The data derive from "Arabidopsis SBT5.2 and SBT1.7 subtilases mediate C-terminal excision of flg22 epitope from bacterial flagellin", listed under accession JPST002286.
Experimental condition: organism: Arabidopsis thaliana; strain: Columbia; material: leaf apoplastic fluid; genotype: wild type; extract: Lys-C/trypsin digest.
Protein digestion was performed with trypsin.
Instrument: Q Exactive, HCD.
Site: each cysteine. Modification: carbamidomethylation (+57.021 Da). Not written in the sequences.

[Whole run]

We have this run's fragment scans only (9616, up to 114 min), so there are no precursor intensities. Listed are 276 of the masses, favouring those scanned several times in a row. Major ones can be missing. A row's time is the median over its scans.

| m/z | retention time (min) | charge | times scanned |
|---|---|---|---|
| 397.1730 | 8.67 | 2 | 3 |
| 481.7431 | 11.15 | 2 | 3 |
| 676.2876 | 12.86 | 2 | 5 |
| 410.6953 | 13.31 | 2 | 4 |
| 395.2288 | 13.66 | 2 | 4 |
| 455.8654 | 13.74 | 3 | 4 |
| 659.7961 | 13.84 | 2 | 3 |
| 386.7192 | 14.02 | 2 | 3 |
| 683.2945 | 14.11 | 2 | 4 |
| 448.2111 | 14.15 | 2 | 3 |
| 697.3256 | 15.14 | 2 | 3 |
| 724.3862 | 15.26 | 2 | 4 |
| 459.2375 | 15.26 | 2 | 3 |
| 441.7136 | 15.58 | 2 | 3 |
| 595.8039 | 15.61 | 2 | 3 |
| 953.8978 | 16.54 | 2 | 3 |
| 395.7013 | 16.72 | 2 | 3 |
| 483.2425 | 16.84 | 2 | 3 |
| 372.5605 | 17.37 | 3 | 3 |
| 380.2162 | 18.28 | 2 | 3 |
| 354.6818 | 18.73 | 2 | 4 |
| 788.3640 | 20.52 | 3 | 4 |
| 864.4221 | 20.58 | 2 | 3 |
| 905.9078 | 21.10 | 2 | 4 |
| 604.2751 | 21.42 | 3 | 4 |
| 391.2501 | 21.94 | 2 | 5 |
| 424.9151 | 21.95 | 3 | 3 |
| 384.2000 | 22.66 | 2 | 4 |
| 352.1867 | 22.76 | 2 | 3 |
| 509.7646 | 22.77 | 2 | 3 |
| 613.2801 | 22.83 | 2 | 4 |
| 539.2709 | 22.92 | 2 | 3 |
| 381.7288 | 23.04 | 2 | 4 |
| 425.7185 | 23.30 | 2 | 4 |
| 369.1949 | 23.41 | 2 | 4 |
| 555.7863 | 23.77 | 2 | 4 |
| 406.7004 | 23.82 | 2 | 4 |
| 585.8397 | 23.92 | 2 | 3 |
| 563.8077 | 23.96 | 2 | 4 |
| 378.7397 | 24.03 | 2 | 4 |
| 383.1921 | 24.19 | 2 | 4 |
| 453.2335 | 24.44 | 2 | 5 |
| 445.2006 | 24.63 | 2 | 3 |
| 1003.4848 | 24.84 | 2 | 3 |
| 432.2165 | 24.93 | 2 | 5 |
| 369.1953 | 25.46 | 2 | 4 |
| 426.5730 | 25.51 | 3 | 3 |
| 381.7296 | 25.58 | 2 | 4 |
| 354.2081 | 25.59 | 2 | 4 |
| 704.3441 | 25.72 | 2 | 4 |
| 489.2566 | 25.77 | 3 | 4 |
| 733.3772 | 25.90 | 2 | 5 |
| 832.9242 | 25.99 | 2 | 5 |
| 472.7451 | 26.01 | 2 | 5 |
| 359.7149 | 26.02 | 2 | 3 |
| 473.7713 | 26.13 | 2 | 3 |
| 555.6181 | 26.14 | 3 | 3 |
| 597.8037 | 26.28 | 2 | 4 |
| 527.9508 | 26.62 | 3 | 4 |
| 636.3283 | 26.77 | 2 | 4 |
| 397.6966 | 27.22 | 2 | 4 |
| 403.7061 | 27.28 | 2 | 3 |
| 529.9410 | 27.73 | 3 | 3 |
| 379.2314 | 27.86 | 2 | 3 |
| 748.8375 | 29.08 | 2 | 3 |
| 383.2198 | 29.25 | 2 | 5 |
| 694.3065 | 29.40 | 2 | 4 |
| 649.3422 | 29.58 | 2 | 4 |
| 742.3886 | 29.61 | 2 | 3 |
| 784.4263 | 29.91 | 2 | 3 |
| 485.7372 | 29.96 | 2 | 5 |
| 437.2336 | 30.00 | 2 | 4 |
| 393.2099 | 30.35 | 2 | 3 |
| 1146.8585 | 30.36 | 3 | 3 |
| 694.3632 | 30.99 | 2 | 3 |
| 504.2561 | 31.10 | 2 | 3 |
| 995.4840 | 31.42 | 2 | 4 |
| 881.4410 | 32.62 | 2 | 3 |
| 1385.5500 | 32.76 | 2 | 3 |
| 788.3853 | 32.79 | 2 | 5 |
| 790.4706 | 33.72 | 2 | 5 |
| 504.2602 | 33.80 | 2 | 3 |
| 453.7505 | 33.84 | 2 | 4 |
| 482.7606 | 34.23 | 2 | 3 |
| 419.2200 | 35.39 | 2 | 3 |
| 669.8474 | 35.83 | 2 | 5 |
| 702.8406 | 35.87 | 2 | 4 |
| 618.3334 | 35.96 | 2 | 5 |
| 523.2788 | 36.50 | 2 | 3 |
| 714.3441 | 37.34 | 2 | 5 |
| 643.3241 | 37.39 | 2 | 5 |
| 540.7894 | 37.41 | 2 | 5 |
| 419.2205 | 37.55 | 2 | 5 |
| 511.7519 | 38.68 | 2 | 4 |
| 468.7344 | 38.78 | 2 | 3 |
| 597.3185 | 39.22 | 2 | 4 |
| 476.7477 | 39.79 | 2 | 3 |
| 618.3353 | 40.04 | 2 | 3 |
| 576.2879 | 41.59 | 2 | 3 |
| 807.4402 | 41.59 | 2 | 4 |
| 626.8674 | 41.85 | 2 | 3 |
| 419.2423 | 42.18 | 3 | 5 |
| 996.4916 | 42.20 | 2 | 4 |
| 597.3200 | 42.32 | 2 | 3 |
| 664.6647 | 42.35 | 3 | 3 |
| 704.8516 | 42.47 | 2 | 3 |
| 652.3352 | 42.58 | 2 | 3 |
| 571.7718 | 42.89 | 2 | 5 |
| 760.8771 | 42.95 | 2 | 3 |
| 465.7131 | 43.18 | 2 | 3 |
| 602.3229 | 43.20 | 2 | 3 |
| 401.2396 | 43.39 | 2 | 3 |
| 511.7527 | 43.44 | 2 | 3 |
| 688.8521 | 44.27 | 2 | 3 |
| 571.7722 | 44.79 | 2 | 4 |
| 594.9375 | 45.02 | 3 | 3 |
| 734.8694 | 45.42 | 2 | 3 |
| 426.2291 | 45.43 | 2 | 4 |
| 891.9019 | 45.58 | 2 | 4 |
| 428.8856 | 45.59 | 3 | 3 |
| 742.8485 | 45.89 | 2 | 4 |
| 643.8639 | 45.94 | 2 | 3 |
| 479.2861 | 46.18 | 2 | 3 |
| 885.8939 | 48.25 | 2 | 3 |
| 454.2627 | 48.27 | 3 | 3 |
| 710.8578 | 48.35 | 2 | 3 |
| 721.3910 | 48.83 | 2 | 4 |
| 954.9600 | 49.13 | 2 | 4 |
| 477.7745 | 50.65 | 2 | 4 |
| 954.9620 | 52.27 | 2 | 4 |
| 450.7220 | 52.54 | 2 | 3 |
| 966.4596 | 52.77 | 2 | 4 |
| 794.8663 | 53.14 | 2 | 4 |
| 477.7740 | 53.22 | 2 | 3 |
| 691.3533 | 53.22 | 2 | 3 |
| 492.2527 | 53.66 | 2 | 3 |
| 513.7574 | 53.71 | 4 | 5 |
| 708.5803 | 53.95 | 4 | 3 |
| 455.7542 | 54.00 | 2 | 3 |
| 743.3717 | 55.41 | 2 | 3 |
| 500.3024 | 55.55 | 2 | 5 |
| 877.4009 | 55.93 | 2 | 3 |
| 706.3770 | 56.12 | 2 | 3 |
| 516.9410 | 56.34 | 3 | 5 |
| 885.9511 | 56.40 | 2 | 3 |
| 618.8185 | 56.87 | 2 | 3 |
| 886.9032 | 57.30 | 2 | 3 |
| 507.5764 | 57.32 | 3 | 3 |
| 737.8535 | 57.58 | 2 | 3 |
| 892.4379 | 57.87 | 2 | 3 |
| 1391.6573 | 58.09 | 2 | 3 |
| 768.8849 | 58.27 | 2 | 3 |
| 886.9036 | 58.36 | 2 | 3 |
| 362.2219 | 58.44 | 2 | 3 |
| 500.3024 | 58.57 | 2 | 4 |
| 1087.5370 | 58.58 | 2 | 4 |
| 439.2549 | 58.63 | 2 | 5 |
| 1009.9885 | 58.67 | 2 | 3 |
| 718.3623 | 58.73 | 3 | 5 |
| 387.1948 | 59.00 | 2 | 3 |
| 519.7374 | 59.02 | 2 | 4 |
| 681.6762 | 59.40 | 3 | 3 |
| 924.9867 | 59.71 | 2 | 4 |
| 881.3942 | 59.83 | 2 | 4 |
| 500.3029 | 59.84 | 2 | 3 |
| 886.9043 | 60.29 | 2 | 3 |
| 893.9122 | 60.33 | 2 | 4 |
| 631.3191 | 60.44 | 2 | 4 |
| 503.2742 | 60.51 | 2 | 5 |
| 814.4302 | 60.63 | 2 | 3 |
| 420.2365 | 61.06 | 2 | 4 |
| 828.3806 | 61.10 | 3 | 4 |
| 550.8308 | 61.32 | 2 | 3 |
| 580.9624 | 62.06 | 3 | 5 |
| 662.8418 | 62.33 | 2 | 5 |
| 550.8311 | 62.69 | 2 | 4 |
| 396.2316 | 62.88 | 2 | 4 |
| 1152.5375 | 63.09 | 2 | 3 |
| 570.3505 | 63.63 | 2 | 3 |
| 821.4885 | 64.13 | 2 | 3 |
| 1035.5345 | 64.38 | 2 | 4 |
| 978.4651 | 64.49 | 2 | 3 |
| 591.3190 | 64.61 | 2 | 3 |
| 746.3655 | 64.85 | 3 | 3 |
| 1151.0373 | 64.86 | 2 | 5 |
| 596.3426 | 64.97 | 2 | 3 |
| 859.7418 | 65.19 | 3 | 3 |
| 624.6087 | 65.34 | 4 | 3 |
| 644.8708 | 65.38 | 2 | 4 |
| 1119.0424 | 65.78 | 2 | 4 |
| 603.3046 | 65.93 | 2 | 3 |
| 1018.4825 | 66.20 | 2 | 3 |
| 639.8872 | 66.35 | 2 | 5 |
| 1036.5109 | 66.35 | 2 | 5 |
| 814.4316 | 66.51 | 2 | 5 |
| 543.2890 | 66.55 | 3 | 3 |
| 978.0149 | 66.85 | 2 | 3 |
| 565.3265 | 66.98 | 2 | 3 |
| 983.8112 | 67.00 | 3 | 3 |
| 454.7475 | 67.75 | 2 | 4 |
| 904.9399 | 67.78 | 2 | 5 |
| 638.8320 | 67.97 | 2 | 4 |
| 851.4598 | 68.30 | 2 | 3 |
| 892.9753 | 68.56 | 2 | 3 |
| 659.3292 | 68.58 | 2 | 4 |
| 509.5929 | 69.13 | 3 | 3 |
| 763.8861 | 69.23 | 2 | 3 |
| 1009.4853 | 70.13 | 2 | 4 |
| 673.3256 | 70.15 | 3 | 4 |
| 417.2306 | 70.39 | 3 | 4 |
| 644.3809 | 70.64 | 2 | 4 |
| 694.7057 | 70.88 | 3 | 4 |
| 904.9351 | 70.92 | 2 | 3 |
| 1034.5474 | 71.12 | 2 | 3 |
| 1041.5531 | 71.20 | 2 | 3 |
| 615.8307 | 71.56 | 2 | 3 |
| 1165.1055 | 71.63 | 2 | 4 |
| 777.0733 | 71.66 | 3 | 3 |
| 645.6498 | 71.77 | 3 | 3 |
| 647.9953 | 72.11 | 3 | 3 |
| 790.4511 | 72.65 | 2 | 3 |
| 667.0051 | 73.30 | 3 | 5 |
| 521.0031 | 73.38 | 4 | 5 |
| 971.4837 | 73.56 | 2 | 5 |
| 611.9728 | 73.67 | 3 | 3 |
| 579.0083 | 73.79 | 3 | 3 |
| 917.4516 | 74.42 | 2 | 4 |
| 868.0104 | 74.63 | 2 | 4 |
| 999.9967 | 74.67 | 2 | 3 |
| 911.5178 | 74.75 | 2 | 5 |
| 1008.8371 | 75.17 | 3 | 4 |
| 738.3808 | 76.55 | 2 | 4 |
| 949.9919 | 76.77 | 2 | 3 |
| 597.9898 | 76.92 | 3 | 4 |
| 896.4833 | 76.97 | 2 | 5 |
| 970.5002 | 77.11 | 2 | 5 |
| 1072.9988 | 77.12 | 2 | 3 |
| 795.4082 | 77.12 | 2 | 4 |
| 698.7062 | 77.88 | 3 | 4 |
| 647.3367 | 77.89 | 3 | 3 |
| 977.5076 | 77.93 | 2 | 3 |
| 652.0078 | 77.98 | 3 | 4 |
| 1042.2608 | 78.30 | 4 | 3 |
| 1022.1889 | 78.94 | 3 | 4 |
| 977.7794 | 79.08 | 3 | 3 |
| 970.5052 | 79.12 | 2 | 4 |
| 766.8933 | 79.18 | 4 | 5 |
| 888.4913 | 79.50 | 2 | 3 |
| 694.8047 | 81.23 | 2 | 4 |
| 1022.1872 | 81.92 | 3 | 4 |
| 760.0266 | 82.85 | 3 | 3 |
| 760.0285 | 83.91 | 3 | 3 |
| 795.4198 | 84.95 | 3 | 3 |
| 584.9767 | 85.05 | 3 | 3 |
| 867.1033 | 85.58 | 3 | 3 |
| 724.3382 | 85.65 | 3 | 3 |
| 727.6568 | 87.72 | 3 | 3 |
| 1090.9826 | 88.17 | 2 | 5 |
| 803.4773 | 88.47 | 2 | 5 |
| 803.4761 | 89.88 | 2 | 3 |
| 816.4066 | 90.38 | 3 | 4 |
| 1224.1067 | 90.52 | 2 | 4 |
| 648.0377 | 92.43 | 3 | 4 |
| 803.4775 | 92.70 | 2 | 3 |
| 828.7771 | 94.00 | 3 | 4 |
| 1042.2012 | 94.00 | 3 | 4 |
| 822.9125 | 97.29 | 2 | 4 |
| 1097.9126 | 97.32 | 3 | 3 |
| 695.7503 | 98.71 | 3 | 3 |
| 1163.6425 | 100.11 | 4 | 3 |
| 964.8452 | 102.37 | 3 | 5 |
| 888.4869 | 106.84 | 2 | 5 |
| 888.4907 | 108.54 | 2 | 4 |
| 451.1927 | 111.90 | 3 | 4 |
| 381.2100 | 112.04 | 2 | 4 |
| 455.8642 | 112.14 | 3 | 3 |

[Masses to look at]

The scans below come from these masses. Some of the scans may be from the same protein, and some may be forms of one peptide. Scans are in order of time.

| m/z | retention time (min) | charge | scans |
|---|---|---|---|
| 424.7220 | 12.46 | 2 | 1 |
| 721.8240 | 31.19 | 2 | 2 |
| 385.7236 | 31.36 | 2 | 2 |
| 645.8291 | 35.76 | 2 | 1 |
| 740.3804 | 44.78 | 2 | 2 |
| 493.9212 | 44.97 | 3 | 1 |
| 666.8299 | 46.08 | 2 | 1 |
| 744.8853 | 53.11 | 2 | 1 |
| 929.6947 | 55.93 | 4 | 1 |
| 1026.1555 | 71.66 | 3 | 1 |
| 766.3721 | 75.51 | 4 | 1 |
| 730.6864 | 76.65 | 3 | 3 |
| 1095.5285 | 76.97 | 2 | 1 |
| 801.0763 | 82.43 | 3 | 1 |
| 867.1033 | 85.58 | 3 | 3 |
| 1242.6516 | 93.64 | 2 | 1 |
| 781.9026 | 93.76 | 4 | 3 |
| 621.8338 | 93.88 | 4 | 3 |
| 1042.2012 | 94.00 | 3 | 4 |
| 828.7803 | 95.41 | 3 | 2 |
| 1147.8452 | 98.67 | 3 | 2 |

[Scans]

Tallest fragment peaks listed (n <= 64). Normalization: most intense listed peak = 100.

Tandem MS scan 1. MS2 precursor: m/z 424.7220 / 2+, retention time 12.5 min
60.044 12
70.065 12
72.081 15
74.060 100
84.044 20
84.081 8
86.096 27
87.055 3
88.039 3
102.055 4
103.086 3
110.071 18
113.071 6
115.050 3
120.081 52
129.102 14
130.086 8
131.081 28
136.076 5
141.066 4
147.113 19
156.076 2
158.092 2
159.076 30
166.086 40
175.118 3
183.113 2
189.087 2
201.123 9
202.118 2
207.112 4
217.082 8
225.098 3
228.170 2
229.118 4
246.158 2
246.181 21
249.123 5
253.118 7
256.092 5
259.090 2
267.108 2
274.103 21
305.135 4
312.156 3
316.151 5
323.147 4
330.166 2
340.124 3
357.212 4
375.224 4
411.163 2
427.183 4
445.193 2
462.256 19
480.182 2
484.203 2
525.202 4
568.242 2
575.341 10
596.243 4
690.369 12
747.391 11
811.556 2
Ions assigned: y1 +K 147.113, y2 +V 246.181, y3 +E 375.224, y4 +S 462.256, y5 +I 575.341, y6 +D 690.369, y7 +G 747.391, b2 +TG 159.076, b3 +D 274.103, y1-H2O 129.102, y1-NH3 130.086, y2-H2O 228.170, y3-H2O 357.212, b2-H2O 141.066, b3-H2O 256.092, a1 74.060, a2 131.081, int IS-H2O 183.113, int SE-CO 189.087, int IS 201.123, int SE 217.082, int DI 229.118, int ISE-H2O 312.156, int DIS 316.151, int ISE 330.166, int DISE 445.193, imm S 60.044, imm V 72.081, imm E-H2O 84.044, imm K-NH3 84.081, imm L/I 86.096, imm D 88.039, imm E 102.055
Possible sequences:
#1 TGDISEVK - 99%

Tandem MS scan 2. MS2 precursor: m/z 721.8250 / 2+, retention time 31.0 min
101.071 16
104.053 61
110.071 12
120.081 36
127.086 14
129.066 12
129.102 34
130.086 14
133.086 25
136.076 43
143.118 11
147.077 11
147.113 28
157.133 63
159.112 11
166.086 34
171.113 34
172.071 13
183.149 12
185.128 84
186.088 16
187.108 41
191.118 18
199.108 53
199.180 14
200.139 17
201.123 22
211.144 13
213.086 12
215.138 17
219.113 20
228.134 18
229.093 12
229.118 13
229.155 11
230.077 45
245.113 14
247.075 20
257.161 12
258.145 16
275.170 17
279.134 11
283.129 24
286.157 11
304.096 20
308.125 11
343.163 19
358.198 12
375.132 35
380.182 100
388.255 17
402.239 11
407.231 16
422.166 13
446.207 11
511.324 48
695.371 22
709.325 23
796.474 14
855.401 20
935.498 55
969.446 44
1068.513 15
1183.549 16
Ions assigned: y1 +K 147.113, y2 +Q 275.170, y3 +L 388.255, y6 +GSY 695.371, y7 +C 855.401, y8 +N 969.446, y9 +V 1068.513, y10 +D 1183.549, b2 +AG 129.066, b4 +MD 375.132, y1-H2O 129.102, y1-NH3 130.086, y2-H2O 257.161, y2-NH3 258.145, a2 101.071, int GMD 304.096, int GSY 308.125, imm M 104.053, imm Y 136.076
Possible sequences:
#1 AGMDVNCGSYLQK - 99%

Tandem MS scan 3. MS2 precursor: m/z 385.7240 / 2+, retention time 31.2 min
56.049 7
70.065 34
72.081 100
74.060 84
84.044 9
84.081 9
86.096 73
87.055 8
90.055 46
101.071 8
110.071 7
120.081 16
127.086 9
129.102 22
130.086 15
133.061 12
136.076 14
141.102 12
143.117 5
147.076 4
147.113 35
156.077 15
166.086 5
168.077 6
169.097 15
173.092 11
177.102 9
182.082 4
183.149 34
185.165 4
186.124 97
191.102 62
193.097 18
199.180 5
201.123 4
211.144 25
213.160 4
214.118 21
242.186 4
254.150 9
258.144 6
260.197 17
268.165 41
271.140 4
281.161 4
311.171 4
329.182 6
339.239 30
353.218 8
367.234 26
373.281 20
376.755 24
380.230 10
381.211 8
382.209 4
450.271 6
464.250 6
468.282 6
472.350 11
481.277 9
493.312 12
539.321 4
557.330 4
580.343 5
Ions assigned: y1 +A 90.055, y2 +T 191.102, y6 557.330, b2 +NV 214.118, b3 +P 311.171, b5 +IG 481.277, b6 +V 580.343, y2-H2O 173.092, y4-H2O 329.182, y6-H2O 539.321, b5-NH3 464.250, a1 87.055, a2 186.124, int PI-CO 183.149, int VT 201.123, int PI 211.144, int GVT 258.144, int PIG 268.165, int VPIG 367.234, int PIGVT 468.282, imm P 70.065, imm V 72.081, imm T 74.060, imm L/I 86.096
Possible sequences:
#1 NVPIGVTA - 95%

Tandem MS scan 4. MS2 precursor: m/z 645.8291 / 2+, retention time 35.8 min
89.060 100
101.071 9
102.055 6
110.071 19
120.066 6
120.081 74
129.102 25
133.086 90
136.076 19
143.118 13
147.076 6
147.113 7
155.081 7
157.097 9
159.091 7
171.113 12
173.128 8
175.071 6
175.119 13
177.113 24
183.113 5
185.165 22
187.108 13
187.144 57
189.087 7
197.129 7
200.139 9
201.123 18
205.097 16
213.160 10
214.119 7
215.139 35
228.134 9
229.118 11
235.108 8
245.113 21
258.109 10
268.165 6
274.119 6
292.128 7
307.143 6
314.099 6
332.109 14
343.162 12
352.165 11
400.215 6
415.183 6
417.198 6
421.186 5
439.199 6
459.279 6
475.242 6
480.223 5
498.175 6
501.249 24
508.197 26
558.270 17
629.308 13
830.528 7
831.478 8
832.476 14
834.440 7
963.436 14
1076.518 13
Ions assigned: y1 +K 147.113, y2 +C 307.143, y4 +PP 501.249, y5 +G 558.270, y6 +A 629.308, y9 +GNY 963.436, y10 +L 1076.518, b2 +TL 215.139, y1-H2O 129.102, b2-H2O 197.129, a2 187.144, int YAG 292.128, imm Y 136.076
Possible sequences:
#1 TLLGNYAGPPCK - 99%

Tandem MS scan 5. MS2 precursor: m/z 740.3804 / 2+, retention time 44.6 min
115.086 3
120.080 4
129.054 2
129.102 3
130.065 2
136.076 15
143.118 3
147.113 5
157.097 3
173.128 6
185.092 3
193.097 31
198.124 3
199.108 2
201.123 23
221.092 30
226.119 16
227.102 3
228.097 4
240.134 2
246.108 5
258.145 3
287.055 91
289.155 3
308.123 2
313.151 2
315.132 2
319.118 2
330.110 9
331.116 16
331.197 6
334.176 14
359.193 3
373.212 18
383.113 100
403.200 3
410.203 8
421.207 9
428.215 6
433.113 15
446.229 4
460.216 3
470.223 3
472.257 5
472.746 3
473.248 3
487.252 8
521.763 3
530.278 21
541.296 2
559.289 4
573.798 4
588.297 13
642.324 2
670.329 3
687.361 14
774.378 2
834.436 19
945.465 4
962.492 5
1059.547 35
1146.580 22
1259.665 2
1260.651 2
Ions assigned: y1 +K 147.113, y3 +PE 373.212, y4 +N 487.252, y5 +T 588.297, y6 +V 687.361, y7 +F 834.436, y8 +Q 962.492, y9 +P 1059.547, y9²⁺ 530.278, y10 +S 1146.580, y10²⁺ 573.798, y11 +I 1259.665, b2 +GY 221.092, b3 +I 334.176, b4 +S 421.207, y1-H2O 129.102, y2-H2O 258.145, y4-NH3 470.223, y8-NH3 945.465, y8-H2O²⁺ 472.746, y9-NH3²⁺ 521.763, b4-H2O 403.200, a2 193.097, int SP-CO 157.097, int IS-CO 173.128, int SP 185.092, int PQ-CO 198.124, int PE-CO 199.108, int IS 201.123, int PQ 226.119, int PE 227.102, int SPQ 313.151, int SPQF 460.216, int PQFV 472.257, imm F 120.080, imm Y 136.076, y8-H2O²⁺ isotope 473.248
Possible sequences:
#1 GYISPQFVTNPEK - 99%

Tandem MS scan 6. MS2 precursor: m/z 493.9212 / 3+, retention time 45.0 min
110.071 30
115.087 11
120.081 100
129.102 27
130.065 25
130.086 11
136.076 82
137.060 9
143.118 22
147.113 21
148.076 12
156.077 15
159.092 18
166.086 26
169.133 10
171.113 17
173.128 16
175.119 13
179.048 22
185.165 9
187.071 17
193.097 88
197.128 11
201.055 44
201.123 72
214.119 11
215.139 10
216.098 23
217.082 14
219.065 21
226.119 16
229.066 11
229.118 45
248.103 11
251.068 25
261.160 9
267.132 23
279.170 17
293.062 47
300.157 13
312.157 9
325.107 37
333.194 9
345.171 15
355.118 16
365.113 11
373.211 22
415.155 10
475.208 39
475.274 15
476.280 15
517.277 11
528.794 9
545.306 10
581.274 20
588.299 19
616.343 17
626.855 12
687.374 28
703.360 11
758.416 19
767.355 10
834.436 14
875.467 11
The same neutral mass as scan 5, in a different charge state and at about the same time. The peaks in common include scan 5's y1, y3, y5, y6 and y7.
Ions assigned: y1 +K 147.113, y3 +PE 373.211, y5 +TN 588.299, y6 +V 687.374, y7 +F 834.436, y1-H2O 129.102, y1-NH3 130.086, y12-NH3²⁺ 703.360, a2 193.097, imm F 120.081, imm Y 136.076
Possible sequences:
#1 GYISPQFVTNPEK - 90%

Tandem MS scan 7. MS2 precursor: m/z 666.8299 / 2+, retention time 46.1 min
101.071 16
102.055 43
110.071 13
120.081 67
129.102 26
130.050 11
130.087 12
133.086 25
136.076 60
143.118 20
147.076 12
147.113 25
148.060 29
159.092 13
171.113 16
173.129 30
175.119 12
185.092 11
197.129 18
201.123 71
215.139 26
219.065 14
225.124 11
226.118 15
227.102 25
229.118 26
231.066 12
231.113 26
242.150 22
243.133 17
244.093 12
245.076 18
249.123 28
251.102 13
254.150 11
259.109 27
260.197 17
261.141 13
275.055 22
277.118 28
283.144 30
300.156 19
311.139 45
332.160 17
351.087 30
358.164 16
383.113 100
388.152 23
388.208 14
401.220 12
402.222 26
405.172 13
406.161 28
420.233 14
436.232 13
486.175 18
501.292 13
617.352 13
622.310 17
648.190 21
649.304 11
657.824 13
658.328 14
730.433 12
Ions assigned: y1 +K 147.113, y2 +I 260.197, y5 +DEI 617.352, y6 +I 730.433, y1-H2O 129.102, y1-NH3 130.087, a1 101.071, parent-H2O²⁺ 657.824, parent-NH3²⁺ 658.328, imm E 102.055
Possible sequences:
#1 QTDEEIDEIIK - 90%

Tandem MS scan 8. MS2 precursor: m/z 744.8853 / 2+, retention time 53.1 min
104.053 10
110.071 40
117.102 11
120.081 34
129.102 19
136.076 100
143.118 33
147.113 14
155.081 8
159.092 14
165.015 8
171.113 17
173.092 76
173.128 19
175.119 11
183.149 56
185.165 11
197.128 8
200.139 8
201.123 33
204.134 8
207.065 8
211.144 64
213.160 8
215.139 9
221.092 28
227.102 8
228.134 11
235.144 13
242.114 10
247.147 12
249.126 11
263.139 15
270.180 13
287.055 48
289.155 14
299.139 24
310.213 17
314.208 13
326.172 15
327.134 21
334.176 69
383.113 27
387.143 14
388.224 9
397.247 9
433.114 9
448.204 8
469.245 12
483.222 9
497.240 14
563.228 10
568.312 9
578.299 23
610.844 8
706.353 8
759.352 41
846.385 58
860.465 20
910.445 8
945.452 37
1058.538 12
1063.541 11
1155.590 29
Ions assigned: y1 +K 147.113, y2 +G 204.134, y4 +DE 448.204, y5 +D 563.228, y7 +PV 759.352, y8 +S 846.385, y9 +V 945.452, y10 +L 1058.538, y11 +P 1155.590, y11²⁺ 578.299, b2 +YG 221.092, b3 +L 334.176, y1-H2O 129.102, int PLV 310.213, int PLVS 397.247, imm Y 136.076
Possible sequences:
#1 YGLPLVSPVDDEGK - 99%

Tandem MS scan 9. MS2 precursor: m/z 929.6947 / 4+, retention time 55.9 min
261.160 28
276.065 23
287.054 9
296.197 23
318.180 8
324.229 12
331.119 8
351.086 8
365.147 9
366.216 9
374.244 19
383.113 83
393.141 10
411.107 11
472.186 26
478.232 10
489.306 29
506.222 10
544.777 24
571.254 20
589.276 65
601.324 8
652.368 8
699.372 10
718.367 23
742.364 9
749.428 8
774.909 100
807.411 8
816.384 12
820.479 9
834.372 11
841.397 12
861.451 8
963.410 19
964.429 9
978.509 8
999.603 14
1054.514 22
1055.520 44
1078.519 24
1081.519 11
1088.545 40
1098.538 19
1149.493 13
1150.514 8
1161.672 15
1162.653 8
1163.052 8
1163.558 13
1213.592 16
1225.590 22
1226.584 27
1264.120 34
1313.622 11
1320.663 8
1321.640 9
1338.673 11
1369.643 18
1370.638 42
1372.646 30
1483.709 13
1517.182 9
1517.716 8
Ions assigned: y5 489.306, y6 +Y 652.368, y10 1081.519, y13 +PGH 1372.646, y16²⁺ +HTA 841.397, y22²⁺ 1098.538, y23²⁺ +E 1163.052, y24²⁺ +T 1213.592, y25²⁺ +T 1264.120, y26²⁺ +I 1320.663, b2 +DC 276.065, b4 +PV 472.186, b5 +V 571.254, y6-NH3²⁺ 318.180, b23-H2O²⁺ 1163.558, int PVV 296.197, int GGDY 393.141
Possible sequences:
#1 DCPVVIGGDYITTESGTGLVHTAPGHGQEDYATGLK - 90%

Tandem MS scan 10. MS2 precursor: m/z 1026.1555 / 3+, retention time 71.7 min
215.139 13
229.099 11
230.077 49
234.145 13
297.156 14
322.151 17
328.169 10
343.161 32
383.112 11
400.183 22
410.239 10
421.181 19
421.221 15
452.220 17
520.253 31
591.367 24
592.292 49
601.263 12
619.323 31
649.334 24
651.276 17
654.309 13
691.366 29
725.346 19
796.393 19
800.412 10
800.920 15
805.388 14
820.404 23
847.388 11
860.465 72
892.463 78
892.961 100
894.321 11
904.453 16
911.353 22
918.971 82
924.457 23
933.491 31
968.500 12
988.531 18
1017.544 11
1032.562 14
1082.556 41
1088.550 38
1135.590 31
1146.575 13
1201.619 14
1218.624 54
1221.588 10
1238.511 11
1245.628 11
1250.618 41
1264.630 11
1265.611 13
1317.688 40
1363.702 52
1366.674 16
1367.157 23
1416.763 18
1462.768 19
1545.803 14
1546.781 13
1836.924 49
Ions assigned: y2 +SK 234.145, y6 592.292, y7 +V 691.366, y8 +E 820.404, y24²⁺ 1265.611, b2 +ND 230.077, b3 +L 343.161, b4 +G 400.183, b8 911.353
Possible sequences:
#1 NDLGM(ox)SNYPM(ox)VPGHEVVGEVVEVGSDVSK - 85%

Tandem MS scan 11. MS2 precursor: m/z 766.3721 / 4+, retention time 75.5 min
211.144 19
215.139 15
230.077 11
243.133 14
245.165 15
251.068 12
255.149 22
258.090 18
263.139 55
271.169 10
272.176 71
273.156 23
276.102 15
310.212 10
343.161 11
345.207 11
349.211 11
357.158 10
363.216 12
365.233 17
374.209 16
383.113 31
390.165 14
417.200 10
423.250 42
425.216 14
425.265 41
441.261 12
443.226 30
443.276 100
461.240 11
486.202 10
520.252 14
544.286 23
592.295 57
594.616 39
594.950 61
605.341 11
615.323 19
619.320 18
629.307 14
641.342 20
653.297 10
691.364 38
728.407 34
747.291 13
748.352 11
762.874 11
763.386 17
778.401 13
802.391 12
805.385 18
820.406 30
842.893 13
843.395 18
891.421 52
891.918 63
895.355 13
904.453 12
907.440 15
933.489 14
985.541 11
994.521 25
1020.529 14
Ions assigned: y6 592.295, y7 +V 691.364, y8 +E 820.406, y19³⁺ 641.342, b2 +ND 230.077, b3 +L 343.161, b8 895.355, y8-H2O 802.391
Possible sequences:
#1 NDLGMSNYPM(ox)VPGHEVVGEVVEVGSDVSK with an M+2 precursor - 40%
#2 NDLGMSNYPMVP(ox)GHEVVGEVVEVGSDVSK with an M+2 precursor - 35%
#3 NDLGM(ox)SNYPMVPGHEVVGEVVEVGSDVSK with an M+2 precursor - 10%

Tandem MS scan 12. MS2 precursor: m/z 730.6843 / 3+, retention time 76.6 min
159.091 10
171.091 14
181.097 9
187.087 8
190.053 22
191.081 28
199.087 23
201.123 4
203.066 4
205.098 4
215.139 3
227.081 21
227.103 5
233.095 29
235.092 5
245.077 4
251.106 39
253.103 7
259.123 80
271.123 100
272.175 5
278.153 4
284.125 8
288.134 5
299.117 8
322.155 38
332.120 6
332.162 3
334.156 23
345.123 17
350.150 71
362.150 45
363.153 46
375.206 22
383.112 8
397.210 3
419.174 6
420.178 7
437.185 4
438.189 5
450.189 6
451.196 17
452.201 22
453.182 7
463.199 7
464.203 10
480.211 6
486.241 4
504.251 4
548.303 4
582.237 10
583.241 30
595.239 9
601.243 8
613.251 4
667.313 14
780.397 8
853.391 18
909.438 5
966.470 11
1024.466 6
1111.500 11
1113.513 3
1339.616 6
Ions assigned: y2 +MK 278.153, y3 +P 375.206, y4 +E 504.251, y5 +Y 667.313, y5²⁺ 334.156, y6 +I 780.397, y7 +E 909.438, y8 +D 1024.466, y9 +S 1111.500, b8 853.391, b9 +L 966.470, y4-H2O 486.241
Possible sequences:
#1 IPYAYGMGLISDEIYEPMK - 90%

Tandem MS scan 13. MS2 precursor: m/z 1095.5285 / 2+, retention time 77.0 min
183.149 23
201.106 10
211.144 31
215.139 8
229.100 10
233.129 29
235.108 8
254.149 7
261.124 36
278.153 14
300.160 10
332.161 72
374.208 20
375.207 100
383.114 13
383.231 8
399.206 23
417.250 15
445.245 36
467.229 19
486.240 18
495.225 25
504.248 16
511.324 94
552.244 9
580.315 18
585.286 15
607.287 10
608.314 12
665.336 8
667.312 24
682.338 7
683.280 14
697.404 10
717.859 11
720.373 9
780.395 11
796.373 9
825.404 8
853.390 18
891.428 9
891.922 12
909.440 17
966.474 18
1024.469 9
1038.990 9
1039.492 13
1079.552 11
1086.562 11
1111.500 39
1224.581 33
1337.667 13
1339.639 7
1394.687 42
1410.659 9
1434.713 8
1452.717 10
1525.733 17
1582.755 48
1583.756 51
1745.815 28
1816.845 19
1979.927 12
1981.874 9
The same neutral mass as scan 12, in a different charge state and at about the same time. The peaks in common include that scan's y2, y3, y4, y5, y6, y7, y8 and y9.
Ions assigned: y2 +MK 278.153, y3 +P 375.207, y4 +E 504.248, y5 +Y 667.312, y6 +I 780.395, y7 +E 909.440, y8 +D 1024.469, y9 +S 1111.500, y10 +I 1224.581, y11 +L 1337.667, y12 +G 1394.687, y13 +M 1525.733, y14 +G 1582.755, y15 +Y 1745.815, y16 +A 1816.845, y17 +Y 1979.927, y18²⁺ +P 1038.990, b2 +IP 211.144, b3 +Y 374.208, b4 +A 445.245, b5 +Y 608.314, b6 +G 665.336, b7 +M 796.373, b8 +G 853.390, b9 +L 966.474, b10 +I 1079.552, b13 +SDE 1410.659, y2-NH3 261.124, y4-H2O 486.240, y7-H2O 891.428, a2 183.149, a4 417.250, a5 580.315, int PM-CO 201.106, int PM 229.100, int YA 235.108, int PYA 332.161, int PYAY 495.225, int PYAYG 552.244, y18²⁺ isotope 1039.492, y14 isotope 1583.756
Possible sequences:
#1 IPYAYGMGLISDEIYEPMK - 99%

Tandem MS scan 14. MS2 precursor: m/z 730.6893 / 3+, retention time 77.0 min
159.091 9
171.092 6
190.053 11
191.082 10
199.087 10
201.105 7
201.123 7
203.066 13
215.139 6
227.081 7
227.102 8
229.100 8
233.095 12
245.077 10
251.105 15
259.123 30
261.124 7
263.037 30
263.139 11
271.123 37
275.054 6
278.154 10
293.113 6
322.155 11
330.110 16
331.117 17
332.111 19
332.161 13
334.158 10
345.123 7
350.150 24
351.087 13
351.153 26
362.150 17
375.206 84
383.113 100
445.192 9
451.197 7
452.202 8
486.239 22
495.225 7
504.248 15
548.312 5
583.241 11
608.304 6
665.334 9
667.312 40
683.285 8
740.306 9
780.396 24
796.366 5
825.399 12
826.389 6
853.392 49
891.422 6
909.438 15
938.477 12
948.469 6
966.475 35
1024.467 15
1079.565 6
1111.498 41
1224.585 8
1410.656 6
The same neutral mass as scan 13, at another charge and at about the same time. Shared peaks include scan 13's y3, y4, y5, y6, y7, y8, y9 and y10.
Ions assigned: y2 +MK 278.154, y3 +P 375.206, y4 +E 504.248, y5 +Y 667.312, y5²⁺ 334.158, y6 +I 780.396, y7 +E 909.438, y8 +D 1024.467, y9 +S 1111.498, y10 +I 1224.585, b5 608.304, b6 +G 665.334, b7 +M 796.366, b8 +G 853.392, b9 +L 966.475, b10 +I 1079.565, b13 +SDE 1410.656, y2-NH3 261.124, y4-H2O 486.239, y7-H2O 891.422, b9-H2O 948.469, a8 825.399, a9 938.477, int PM-CO 201.105, int IS 201.123, int SD 203.066, int EP 227.102, int PM 229.100, int DE 245.077, int YE 293.113, int SDE 332.111, int PYA 332.161, int ISDE 445.192, int PYAY 495.225, int PYAYGM 683.285
Possible sequences:
#1 IPYAYGMGLISDEIYEPMK - 99%

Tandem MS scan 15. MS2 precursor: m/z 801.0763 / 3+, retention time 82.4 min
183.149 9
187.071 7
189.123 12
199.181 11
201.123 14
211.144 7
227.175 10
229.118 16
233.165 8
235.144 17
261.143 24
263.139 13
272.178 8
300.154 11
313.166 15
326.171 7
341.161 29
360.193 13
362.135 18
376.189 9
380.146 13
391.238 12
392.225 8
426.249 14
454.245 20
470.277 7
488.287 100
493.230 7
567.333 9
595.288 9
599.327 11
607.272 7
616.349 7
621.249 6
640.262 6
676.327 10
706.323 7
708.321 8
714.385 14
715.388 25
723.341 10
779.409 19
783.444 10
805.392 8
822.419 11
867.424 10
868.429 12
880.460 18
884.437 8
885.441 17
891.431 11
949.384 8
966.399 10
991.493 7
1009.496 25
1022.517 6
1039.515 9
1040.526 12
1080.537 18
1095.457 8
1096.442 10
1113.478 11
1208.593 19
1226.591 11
Ions assigned: y3 +PFK 391.238, y4 +P 488.287, y5 +Q 616.349, y6 +Y 779.409, y7 +T 880.460, y8 +E 1009.496, y9 +A 1080.537, b2 +YV 263.139, b5 +FNA 595.288, b6 +Q 723.341, b7 +V 822.419, b9 +SL 1022.517, b11 +AD 1208.593, y4-H2O 470.277, y5-NH3 599.327, y8-H2O 991.493, b6-NH3 706.323, b7-NH3 805.392, b8-H2O 891.431, a2 235.144, int LAD 300.154
Possible sequences:
#1 YVFNAQVSLADLAETYQPPFK - 99%

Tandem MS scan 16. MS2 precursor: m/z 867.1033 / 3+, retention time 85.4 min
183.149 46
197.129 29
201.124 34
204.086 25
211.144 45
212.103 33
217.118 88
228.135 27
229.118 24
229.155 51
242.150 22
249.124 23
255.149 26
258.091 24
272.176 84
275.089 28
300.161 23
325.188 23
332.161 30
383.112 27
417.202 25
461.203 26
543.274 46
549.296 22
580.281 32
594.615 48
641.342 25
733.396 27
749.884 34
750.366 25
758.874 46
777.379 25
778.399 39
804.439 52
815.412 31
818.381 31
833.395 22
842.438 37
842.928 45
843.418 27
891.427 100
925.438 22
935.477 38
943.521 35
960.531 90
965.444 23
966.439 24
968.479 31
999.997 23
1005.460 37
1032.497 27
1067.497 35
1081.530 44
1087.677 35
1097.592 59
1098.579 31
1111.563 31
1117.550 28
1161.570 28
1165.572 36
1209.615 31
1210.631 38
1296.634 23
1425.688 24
Ions assigned: y7 733.396, y8 +A 804.439, y10 +GV 960.531, y11 +H 1097.592, y11²⁺ 549.296, y16²⁺ 842.438, y17²⁺ +W 935.477, y18²⁺ +E 999.997, y19²⁺ +Y 1081.530, y21²⁺ +PA 1165.572
Possible sequences:
#1 LGVPAYEWWSEALHGVAYAGPGIR - 90%

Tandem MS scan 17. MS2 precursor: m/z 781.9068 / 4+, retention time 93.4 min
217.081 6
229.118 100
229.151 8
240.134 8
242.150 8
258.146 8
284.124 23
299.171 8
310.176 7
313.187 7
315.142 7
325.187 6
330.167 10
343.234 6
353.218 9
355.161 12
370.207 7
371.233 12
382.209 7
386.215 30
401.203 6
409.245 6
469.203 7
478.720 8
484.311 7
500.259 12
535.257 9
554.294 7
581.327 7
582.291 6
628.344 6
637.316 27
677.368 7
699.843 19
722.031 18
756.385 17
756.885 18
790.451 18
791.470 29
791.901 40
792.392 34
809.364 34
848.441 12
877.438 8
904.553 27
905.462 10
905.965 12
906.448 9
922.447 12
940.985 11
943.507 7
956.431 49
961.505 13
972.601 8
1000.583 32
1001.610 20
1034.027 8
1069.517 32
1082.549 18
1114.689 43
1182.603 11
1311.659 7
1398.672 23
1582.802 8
Ions assigned: y4 386.215, y5 +N 500.259, y6 +H 637.316, y8 +GD 809.364, y9 +F 956.431, y9²⁺ 478.720, y10 +I 1069.517, y10²⁺ 535.257, y11 +I 1182.603, y12 +E 1311.659, y13 +S 1398.672, y13²⁺ 699.843, y14²⁺ +I 756.385, y15 +A 1582.802, y15²⁺ 791.901, y16²⁺ +I 848.441, y18²⁺ +GG 905.462, y19²⁺ +A 940.985, y21²⁺ +GE 1034.027, y22²⁺ +P 1082.549, y22³⁺ 722.031, b3 +IGS 258.146, b4 +I 371.233, b5 +I 484.311, b9 961.505, b3-H2O 240.134, b4-H2O 353.218, b9-H2O 943.507, a4 343.234, int SE 217.081, int GIA 242.150, int PGE 284.124, int AGGI 299.171, int WAG 315.142, int ISE 330.167, int PGEA 355.161, int AISE 401.203, int PGEAGG 469.203, y14²⁺ isotope 756.885, y18²⁺ isotope 905.965
Possible sequences:
#1 IGSIIWAGYPGEAGGIAISEIIFGDHNPGGR - 90%

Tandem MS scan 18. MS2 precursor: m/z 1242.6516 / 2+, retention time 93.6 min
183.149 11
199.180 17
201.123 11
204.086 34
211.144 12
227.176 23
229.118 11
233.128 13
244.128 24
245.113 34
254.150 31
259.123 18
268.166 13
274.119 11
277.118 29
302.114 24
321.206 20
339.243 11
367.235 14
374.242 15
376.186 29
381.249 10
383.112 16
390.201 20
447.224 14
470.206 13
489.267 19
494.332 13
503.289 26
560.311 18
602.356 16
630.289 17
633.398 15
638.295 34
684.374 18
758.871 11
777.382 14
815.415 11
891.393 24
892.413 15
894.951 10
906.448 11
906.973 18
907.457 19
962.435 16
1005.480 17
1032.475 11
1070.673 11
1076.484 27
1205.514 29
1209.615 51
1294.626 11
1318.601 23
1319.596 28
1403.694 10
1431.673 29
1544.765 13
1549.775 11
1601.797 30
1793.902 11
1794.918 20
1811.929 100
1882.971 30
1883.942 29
Ions assigned: y6 630.289, y9 +GGF 891.393, y10 +A 962.435, y11 +N 1076.484, y12 +E 1205.514, y13 +I 1318.601, y14 +L 1431.673, y15 +L 1544.765, y16 +G 1601.797, y18 +PL 1811.929, y19 +A 1882.971, b2 +LL 227.176, b3 +F 374.242, b4 +E 503.289, b5 +V 602.356, y18-H2O 1793.902, y18-NH3 1794.918, a2 199.180, int VAP 268.166, int FEV 376.186, int VAPL 381.249, int LFE 390.201, int FEVA 447.224, int LFEV 489.267, int PLGLL 494.332, y13 isotope 1319.596
Possible sequences:
#1 LLFEVAPLGLLIENAGGFSSDGHK - 90%

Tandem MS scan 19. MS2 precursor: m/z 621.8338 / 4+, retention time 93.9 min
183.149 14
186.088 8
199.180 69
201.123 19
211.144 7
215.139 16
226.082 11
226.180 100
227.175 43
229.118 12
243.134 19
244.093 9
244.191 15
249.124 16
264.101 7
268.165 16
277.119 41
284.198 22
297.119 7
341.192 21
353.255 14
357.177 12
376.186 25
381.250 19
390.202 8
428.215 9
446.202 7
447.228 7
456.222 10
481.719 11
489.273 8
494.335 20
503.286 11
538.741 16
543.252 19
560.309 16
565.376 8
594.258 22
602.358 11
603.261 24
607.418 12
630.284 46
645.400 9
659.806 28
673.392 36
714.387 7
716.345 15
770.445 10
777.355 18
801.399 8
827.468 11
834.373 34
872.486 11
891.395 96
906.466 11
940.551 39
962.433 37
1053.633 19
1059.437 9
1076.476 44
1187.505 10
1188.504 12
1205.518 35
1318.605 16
Same neutral mass as scan 18, in a different charge state and at about the same time. Recurring here: that scan's b4, b5, y6, y9, y10, y11, y12 and y13.
Ions assigned: y3 +GHK 341.192, y4 +D 456.222, y5 +S 543.252, y6 +S 630.284, y7 +F 777.355, y8 +G 834.373, y9 +G 891.395, y9²⁺ 446.202, y10 +A 962.433, y10²⁺ 481.719, y11 +N 1076.476, y11²⁺ 538.741, y12 +E 1205.518, y12²⁺ 603.261, y13 +I 1318.605, y13²⁺ 659.806, y14²⁺ +L 716.345, y16²⁺ +GL 801.399, y18²⁺ +PL 906.466, b2 +LL 227.175, b4 +FE 503.286, b5 +V 602.358, b6 +A 673.392, b7 +P 770.445, b9 +LG 940.551, b10 +L 1053.633, y12-H2O 1187.505, y12-H2O²⁺ 594.258, a2 199.180, a6 645.400, int PL-CO 183.149, int NA 186.088, int EV-CO 201.123, int PL 211.144, int IE-CO 215.139, int EN-H2O 226.082, int EV 229.118, int IE 243.134, int EN 244.093, int FE-CO 249.124, int VAP 268.165, int FE 277.119, int LGL 284.198, int IEN 357.177, int FEV 376.186, int VAPL 381.250, int LFE 390.202, int IENA 428.215, int LFEV 489.273, int PLGLL 494.335, int PLGLLI 607.418, y12-H2O isotope 1188.504
Possible sequences:
#1 LLFEVAPLGLLIENAGGFSSDGHK - 99%

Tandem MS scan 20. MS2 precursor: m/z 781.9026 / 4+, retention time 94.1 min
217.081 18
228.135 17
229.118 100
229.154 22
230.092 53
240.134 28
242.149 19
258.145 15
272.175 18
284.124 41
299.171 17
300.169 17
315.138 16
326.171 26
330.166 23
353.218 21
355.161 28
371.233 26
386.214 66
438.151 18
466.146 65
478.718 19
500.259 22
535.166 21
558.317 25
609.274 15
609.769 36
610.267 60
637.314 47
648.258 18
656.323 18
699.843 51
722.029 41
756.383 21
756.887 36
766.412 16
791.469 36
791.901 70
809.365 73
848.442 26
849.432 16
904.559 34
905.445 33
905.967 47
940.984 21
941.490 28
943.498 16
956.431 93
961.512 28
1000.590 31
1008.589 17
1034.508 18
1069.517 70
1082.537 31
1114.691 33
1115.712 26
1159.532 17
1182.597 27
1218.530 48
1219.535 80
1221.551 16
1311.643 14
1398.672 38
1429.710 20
The same precursor as scan 17. Recurring here: scan 17's y13, y13²⁺, y14²⁺, y15²⁺, y16²⁺, y19²⁺, y22²⁺ and y22³⁺.
Ions assigned: y4 386.214, y5 +N 500.259, y6 +H 637.314, y8 +GD 809.365, y9 +F 956.431, y9²⁺ 478.718, y10 +I 1069.517, y11 +I 1182.597, y12 +E 1311.643, y12²⁺ 656.323, y13 +S 1398.672, y13²⁺ 699.843, y14²⁺ +I 756.383, y15²⁺ +A 791.901, y16²⁺ +I 848.442, y19²⁺ +AGG 940.984, y22²⁺ +PGE 1082.537, y22³⁺ 722.029, b3 +IGS 258.145, b4 +I 371.233, b9 961.512, b15 1429.710, b3-H2O 240.134, b4-H2O 353.218, b9-H2O 943.498, int SE 217.081, int GGI 228.135, int GIA 242.149, int IW-CO 272.175, int PGE 284.124, int AGGI 299.171, int IW 300.169, int ISE 330.166, int PGEA 355.161, y14²⁺ isotope 756.887, y19²⁺ isotope 941.490
Possible sequences:
#1 IGSIIWAGYPGEAGGIAISEIIFGDHNPGGR - 99%

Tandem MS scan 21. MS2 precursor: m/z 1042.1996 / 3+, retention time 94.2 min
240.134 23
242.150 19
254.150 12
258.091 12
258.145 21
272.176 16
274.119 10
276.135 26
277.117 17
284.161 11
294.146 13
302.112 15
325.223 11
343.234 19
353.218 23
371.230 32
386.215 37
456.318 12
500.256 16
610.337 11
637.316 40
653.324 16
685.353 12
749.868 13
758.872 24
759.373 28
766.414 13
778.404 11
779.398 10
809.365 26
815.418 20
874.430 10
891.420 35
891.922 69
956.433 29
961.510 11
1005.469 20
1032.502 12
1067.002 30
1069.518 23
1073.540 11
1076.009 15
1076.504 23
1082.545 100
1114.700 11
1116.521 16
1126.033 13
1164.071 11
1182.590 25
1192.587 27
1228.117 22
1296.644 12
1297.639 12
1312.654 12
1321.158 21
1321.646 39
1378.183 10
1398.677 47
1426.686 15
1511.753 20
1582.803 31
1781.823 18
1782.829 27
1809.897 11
The same neutral mass as scan 20, in a different charge state and at about the same time. Shared peaks include that scan's y5, y6, y8, y9, y10, y11, y13 and y22²⁺.
Ions assigned: y4 386.215, y5 +N 500.256, y6 +H 637.316, y8 +GD 809.365, y9 +F 956.433, y10 +I 1069.518, y11 +I 1182.590, y13 +SE 1398.677, y14 +I 1511.753, y15 +A 1582.803, y18 +GGI 1809.897, y22²⁺ 1082.545, y23²⁺ +Y 1164.071, y24²⁺ +G 1192.587, y25²⁺ +A 1228.117, y26²⁺ +W 1321.158, b3 +IGS 258.145, b4 +I 371.230, b9 961.510, y22-H2O²⁺ 1073.540, y26-NH3²⁺ 1312.654, b3-H2O 240.134, b4-H2O 353.218, b13-H2O 1297.639, a4 343.234, int GIA 242.150
Possible sequences:
#1 IGSIIWAGYPGEAGGIAISEIIFGDHNPGGR - 99%

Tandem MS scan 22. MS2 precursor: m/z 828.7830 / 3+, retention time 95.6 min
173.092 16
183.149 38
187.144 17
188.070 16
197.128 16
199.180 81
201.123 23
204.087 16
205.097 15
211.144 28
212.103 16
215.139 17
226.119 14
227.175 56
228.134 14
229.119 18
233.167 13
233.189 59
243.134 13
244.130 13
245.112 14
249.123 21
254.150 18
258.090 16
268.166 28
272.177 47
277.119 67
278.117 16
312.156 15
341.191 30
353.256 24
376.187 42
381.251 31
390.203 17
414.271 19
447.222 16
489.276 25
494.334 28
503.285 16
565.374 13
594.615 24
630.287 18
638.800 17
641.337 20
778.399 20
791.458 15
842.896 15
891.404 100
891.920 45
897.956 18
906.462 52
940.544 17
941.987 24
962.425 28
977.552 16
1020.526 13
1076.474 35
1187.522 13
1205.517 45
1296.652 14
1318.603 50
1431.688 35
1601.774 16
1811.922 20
Same neutral mass as scan 19, at another charge, but 2 min later. The peaks in common include scan 19's y3, y6, y9, y10, y11, y12, y13 and y18²⁺.
Ions assigned: y3 +GHK 341.191, y6 +SSD 630.287, y9 +GGF 891.404, y10 +A 962.425, y11 +N 1076.474, y12 +E 1205.517, y13 +I 1318.603, y14 +L 1431.688, y16 +GL 1601.774, y18 +PL 1811.922, y18²⁺ 906.462, y19²⁺ +A 941.987, b2 +LL 227.175, b4 +FE 503.285, b9 940.544, y12-H2O 1187.522, y18-NH3²⁺ 897.956, a2 199.180, int VAP 268.166, int FEV 376.187, int VAPL 381.251, int LFE 390.203, int FEVA 447.222, int PLGLL 494.334
Possible sequences:
#1 LLFEVAPLGLLIENAGGFSSDGHK - 90%

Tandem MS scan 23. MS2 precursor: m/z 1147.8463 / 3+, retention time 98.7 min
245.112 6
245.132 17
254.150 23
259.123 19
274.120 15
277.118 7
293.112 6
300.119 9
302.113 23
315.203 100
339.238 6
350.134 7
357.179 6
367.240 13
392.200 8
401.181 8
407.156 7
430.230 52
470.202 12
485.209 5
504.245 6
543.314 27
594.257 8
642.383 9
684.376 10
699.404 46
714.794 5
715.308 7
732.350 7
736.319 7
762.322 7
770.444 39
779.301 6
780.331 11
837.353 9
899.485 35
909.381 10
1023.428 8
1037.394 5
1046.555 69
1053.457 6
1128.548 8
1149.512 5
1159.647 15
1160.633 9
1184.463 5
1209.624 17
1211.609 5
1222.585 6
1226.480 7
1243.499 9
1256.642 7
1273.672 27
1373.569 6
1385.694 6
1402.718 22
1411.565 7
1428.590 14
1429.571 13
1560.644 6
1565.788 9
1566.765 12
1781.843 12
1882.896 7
Ions assigned: y3 +PAK 315.203, y4 +D 430.230, y5 +I 543.314, y6 +V 642.383, y7 +G 699.404, y8 +A 770.444, y9 +E 899.485, y10 +F 1046.555, y11 +L 1159.647, y12 +N 1273.672, y13 +E 1402.718, y14 +Y 1565.788, y16 +DT 1781.843, y17 +T 1882.896, b2 +IM 245.132, b3 +F 392.200, b5 +SD 594.257, b6 +W 780.331, b7 +E 909.381, b8 +N 1023.428, b10 +GY 1243.499, b12 +NA 1428.590, y12-NH3 1256.642, y13-NH3 1385.694, b6-H2O 762.322, b10-NH3 1226.480, b12-NH3 1411.565, int DW-CO 274.120, int FE 277.118, int YE 293.112, int DW 302.113, int FSD 350.134, int ENL 357.179, int YEN 407.156, int ENLF 504.245
Possible sequences:
#1 IMFSDWENGYNAMTDTYENLFEAGVIDPAK - 99%

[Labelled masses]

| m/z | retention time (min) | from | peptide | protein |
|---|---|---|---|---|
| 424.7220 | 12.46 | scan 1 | TGDISEVK | SCPL8 |
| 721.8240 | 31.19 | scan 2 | AGMDVNCGSYLQK | BXL7 |
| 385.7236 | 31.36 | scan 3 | NVPIGVTA | At3g55800 |
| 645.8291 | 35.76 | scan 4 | TLLGNYAGPPCK | BXL7 |
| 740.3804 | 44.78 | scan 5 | GYISPQFVTNPEK | CPN60A1 |
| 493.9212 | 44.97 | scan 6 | GYISPQFVTNPEK | CPN60A1 |
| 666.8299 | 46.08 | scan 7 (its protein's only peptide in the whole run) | QTDEEIDEIIK | CML10 (rests on one peptide) |
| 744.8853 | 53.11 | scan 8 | YGLPLVSPVDDEGK | OVA2 |
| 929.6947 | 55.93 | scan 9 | DCPVVIGGDYITTESGTGLVHTAPGHGQEDYATGLK | OVA2 |
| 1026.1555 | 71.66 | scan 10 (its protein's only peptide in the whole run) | NDLGM(ox)SNYPM(ox)VPGHEVVGEVVEVGSDVSK | CAD5 (rests on one peptide) |
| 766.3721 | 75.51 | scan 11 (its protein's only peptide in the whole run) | NDLGMSNYPM(ox)VPGHEVVGEVVEVGSDVSK with an M+2 precursor (site uncertain) | CAD5 (rests on one peptide) |
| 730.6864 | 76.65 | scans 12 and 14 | IPYAYGMGLISDEIYEPMK | SCPL8 |
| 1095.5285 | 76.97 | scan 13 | IPYAYGMGLISDEIYEPMK | SCPL8 |
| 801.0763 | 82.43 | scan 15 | YVFNAQVSLADLAETYQPPFK | BXL7 |
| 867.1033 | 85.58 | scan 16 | LGVPAYEWWSEALHGVAYAGPGIR | BXL7 |
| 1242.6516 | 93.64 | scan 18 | LLFEVAPLGLLIENAGGFSSDGHK | At3g55800 |
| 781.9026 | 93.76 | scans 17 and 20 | IGSIIWAGYPGEAGGIAISEIIFGDHNPGGR | BXL7 |
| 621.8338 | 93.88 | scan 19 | LLFEVAPLGLLIENAGGFSSDGHK | At3g55800 |
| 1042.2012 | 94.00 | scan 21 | IGSIIWAGYPGEAGGIAISEIIFGDHNPGGR | BXL7 |
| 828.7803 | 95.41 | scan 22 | LLFEVAPLGLLIENAGGFSSDGHK | At3g55800 |
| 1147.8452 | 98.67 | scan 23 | IMFSDWENGYNAMTDTYENLFEAGVIDPAK | CPN60A1 |

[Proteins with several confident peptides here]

- Scans 1, 12, 13 and 14: 2 peptides of Serine carboxypeptidase-like 8 (SCPL8, Q8RUW5, Arabidopsis thaliana). These scans cover residues 139-146 and 220-238 of its 433 residues.
- Scans 2, 4, 15, 16, 17, 20 and 21: 5 peptides of Probable beta-D-xylosidase 7 (BXL7, Q9SGZ5, Arabidopsis thaliana). These scans cover residues 75-98, 225-245, 319-331, 430-441 and 547-577 of its 767 residues.
- Scans 3, 18, 19 and 22: 2 peptides of Sedoheptulose-1,7-bisphosphatase, chloroplastic (At3g55800, P46283, Arabidopsis thaliana). These scans cover residues 324-347 and 386-393 of its 393 residues.
- Scans 5, 6 and 23: 2 peptides of Chaperonin 60 subunit alpha 1, chloroplastic (CPN60A1, P21238, Arabidopsis thaliana). These scans cover residues 242-254 and 515-544 of its 586 residues.
- Scans 8 and 9: 2 peptides of Isoleucine--tRNA ligase, chloroplastic/mitochondrial (OVA2, Q8RXK8, Arabidopsis thaliana). These scans cover residues 434-483 of its 1093 residues.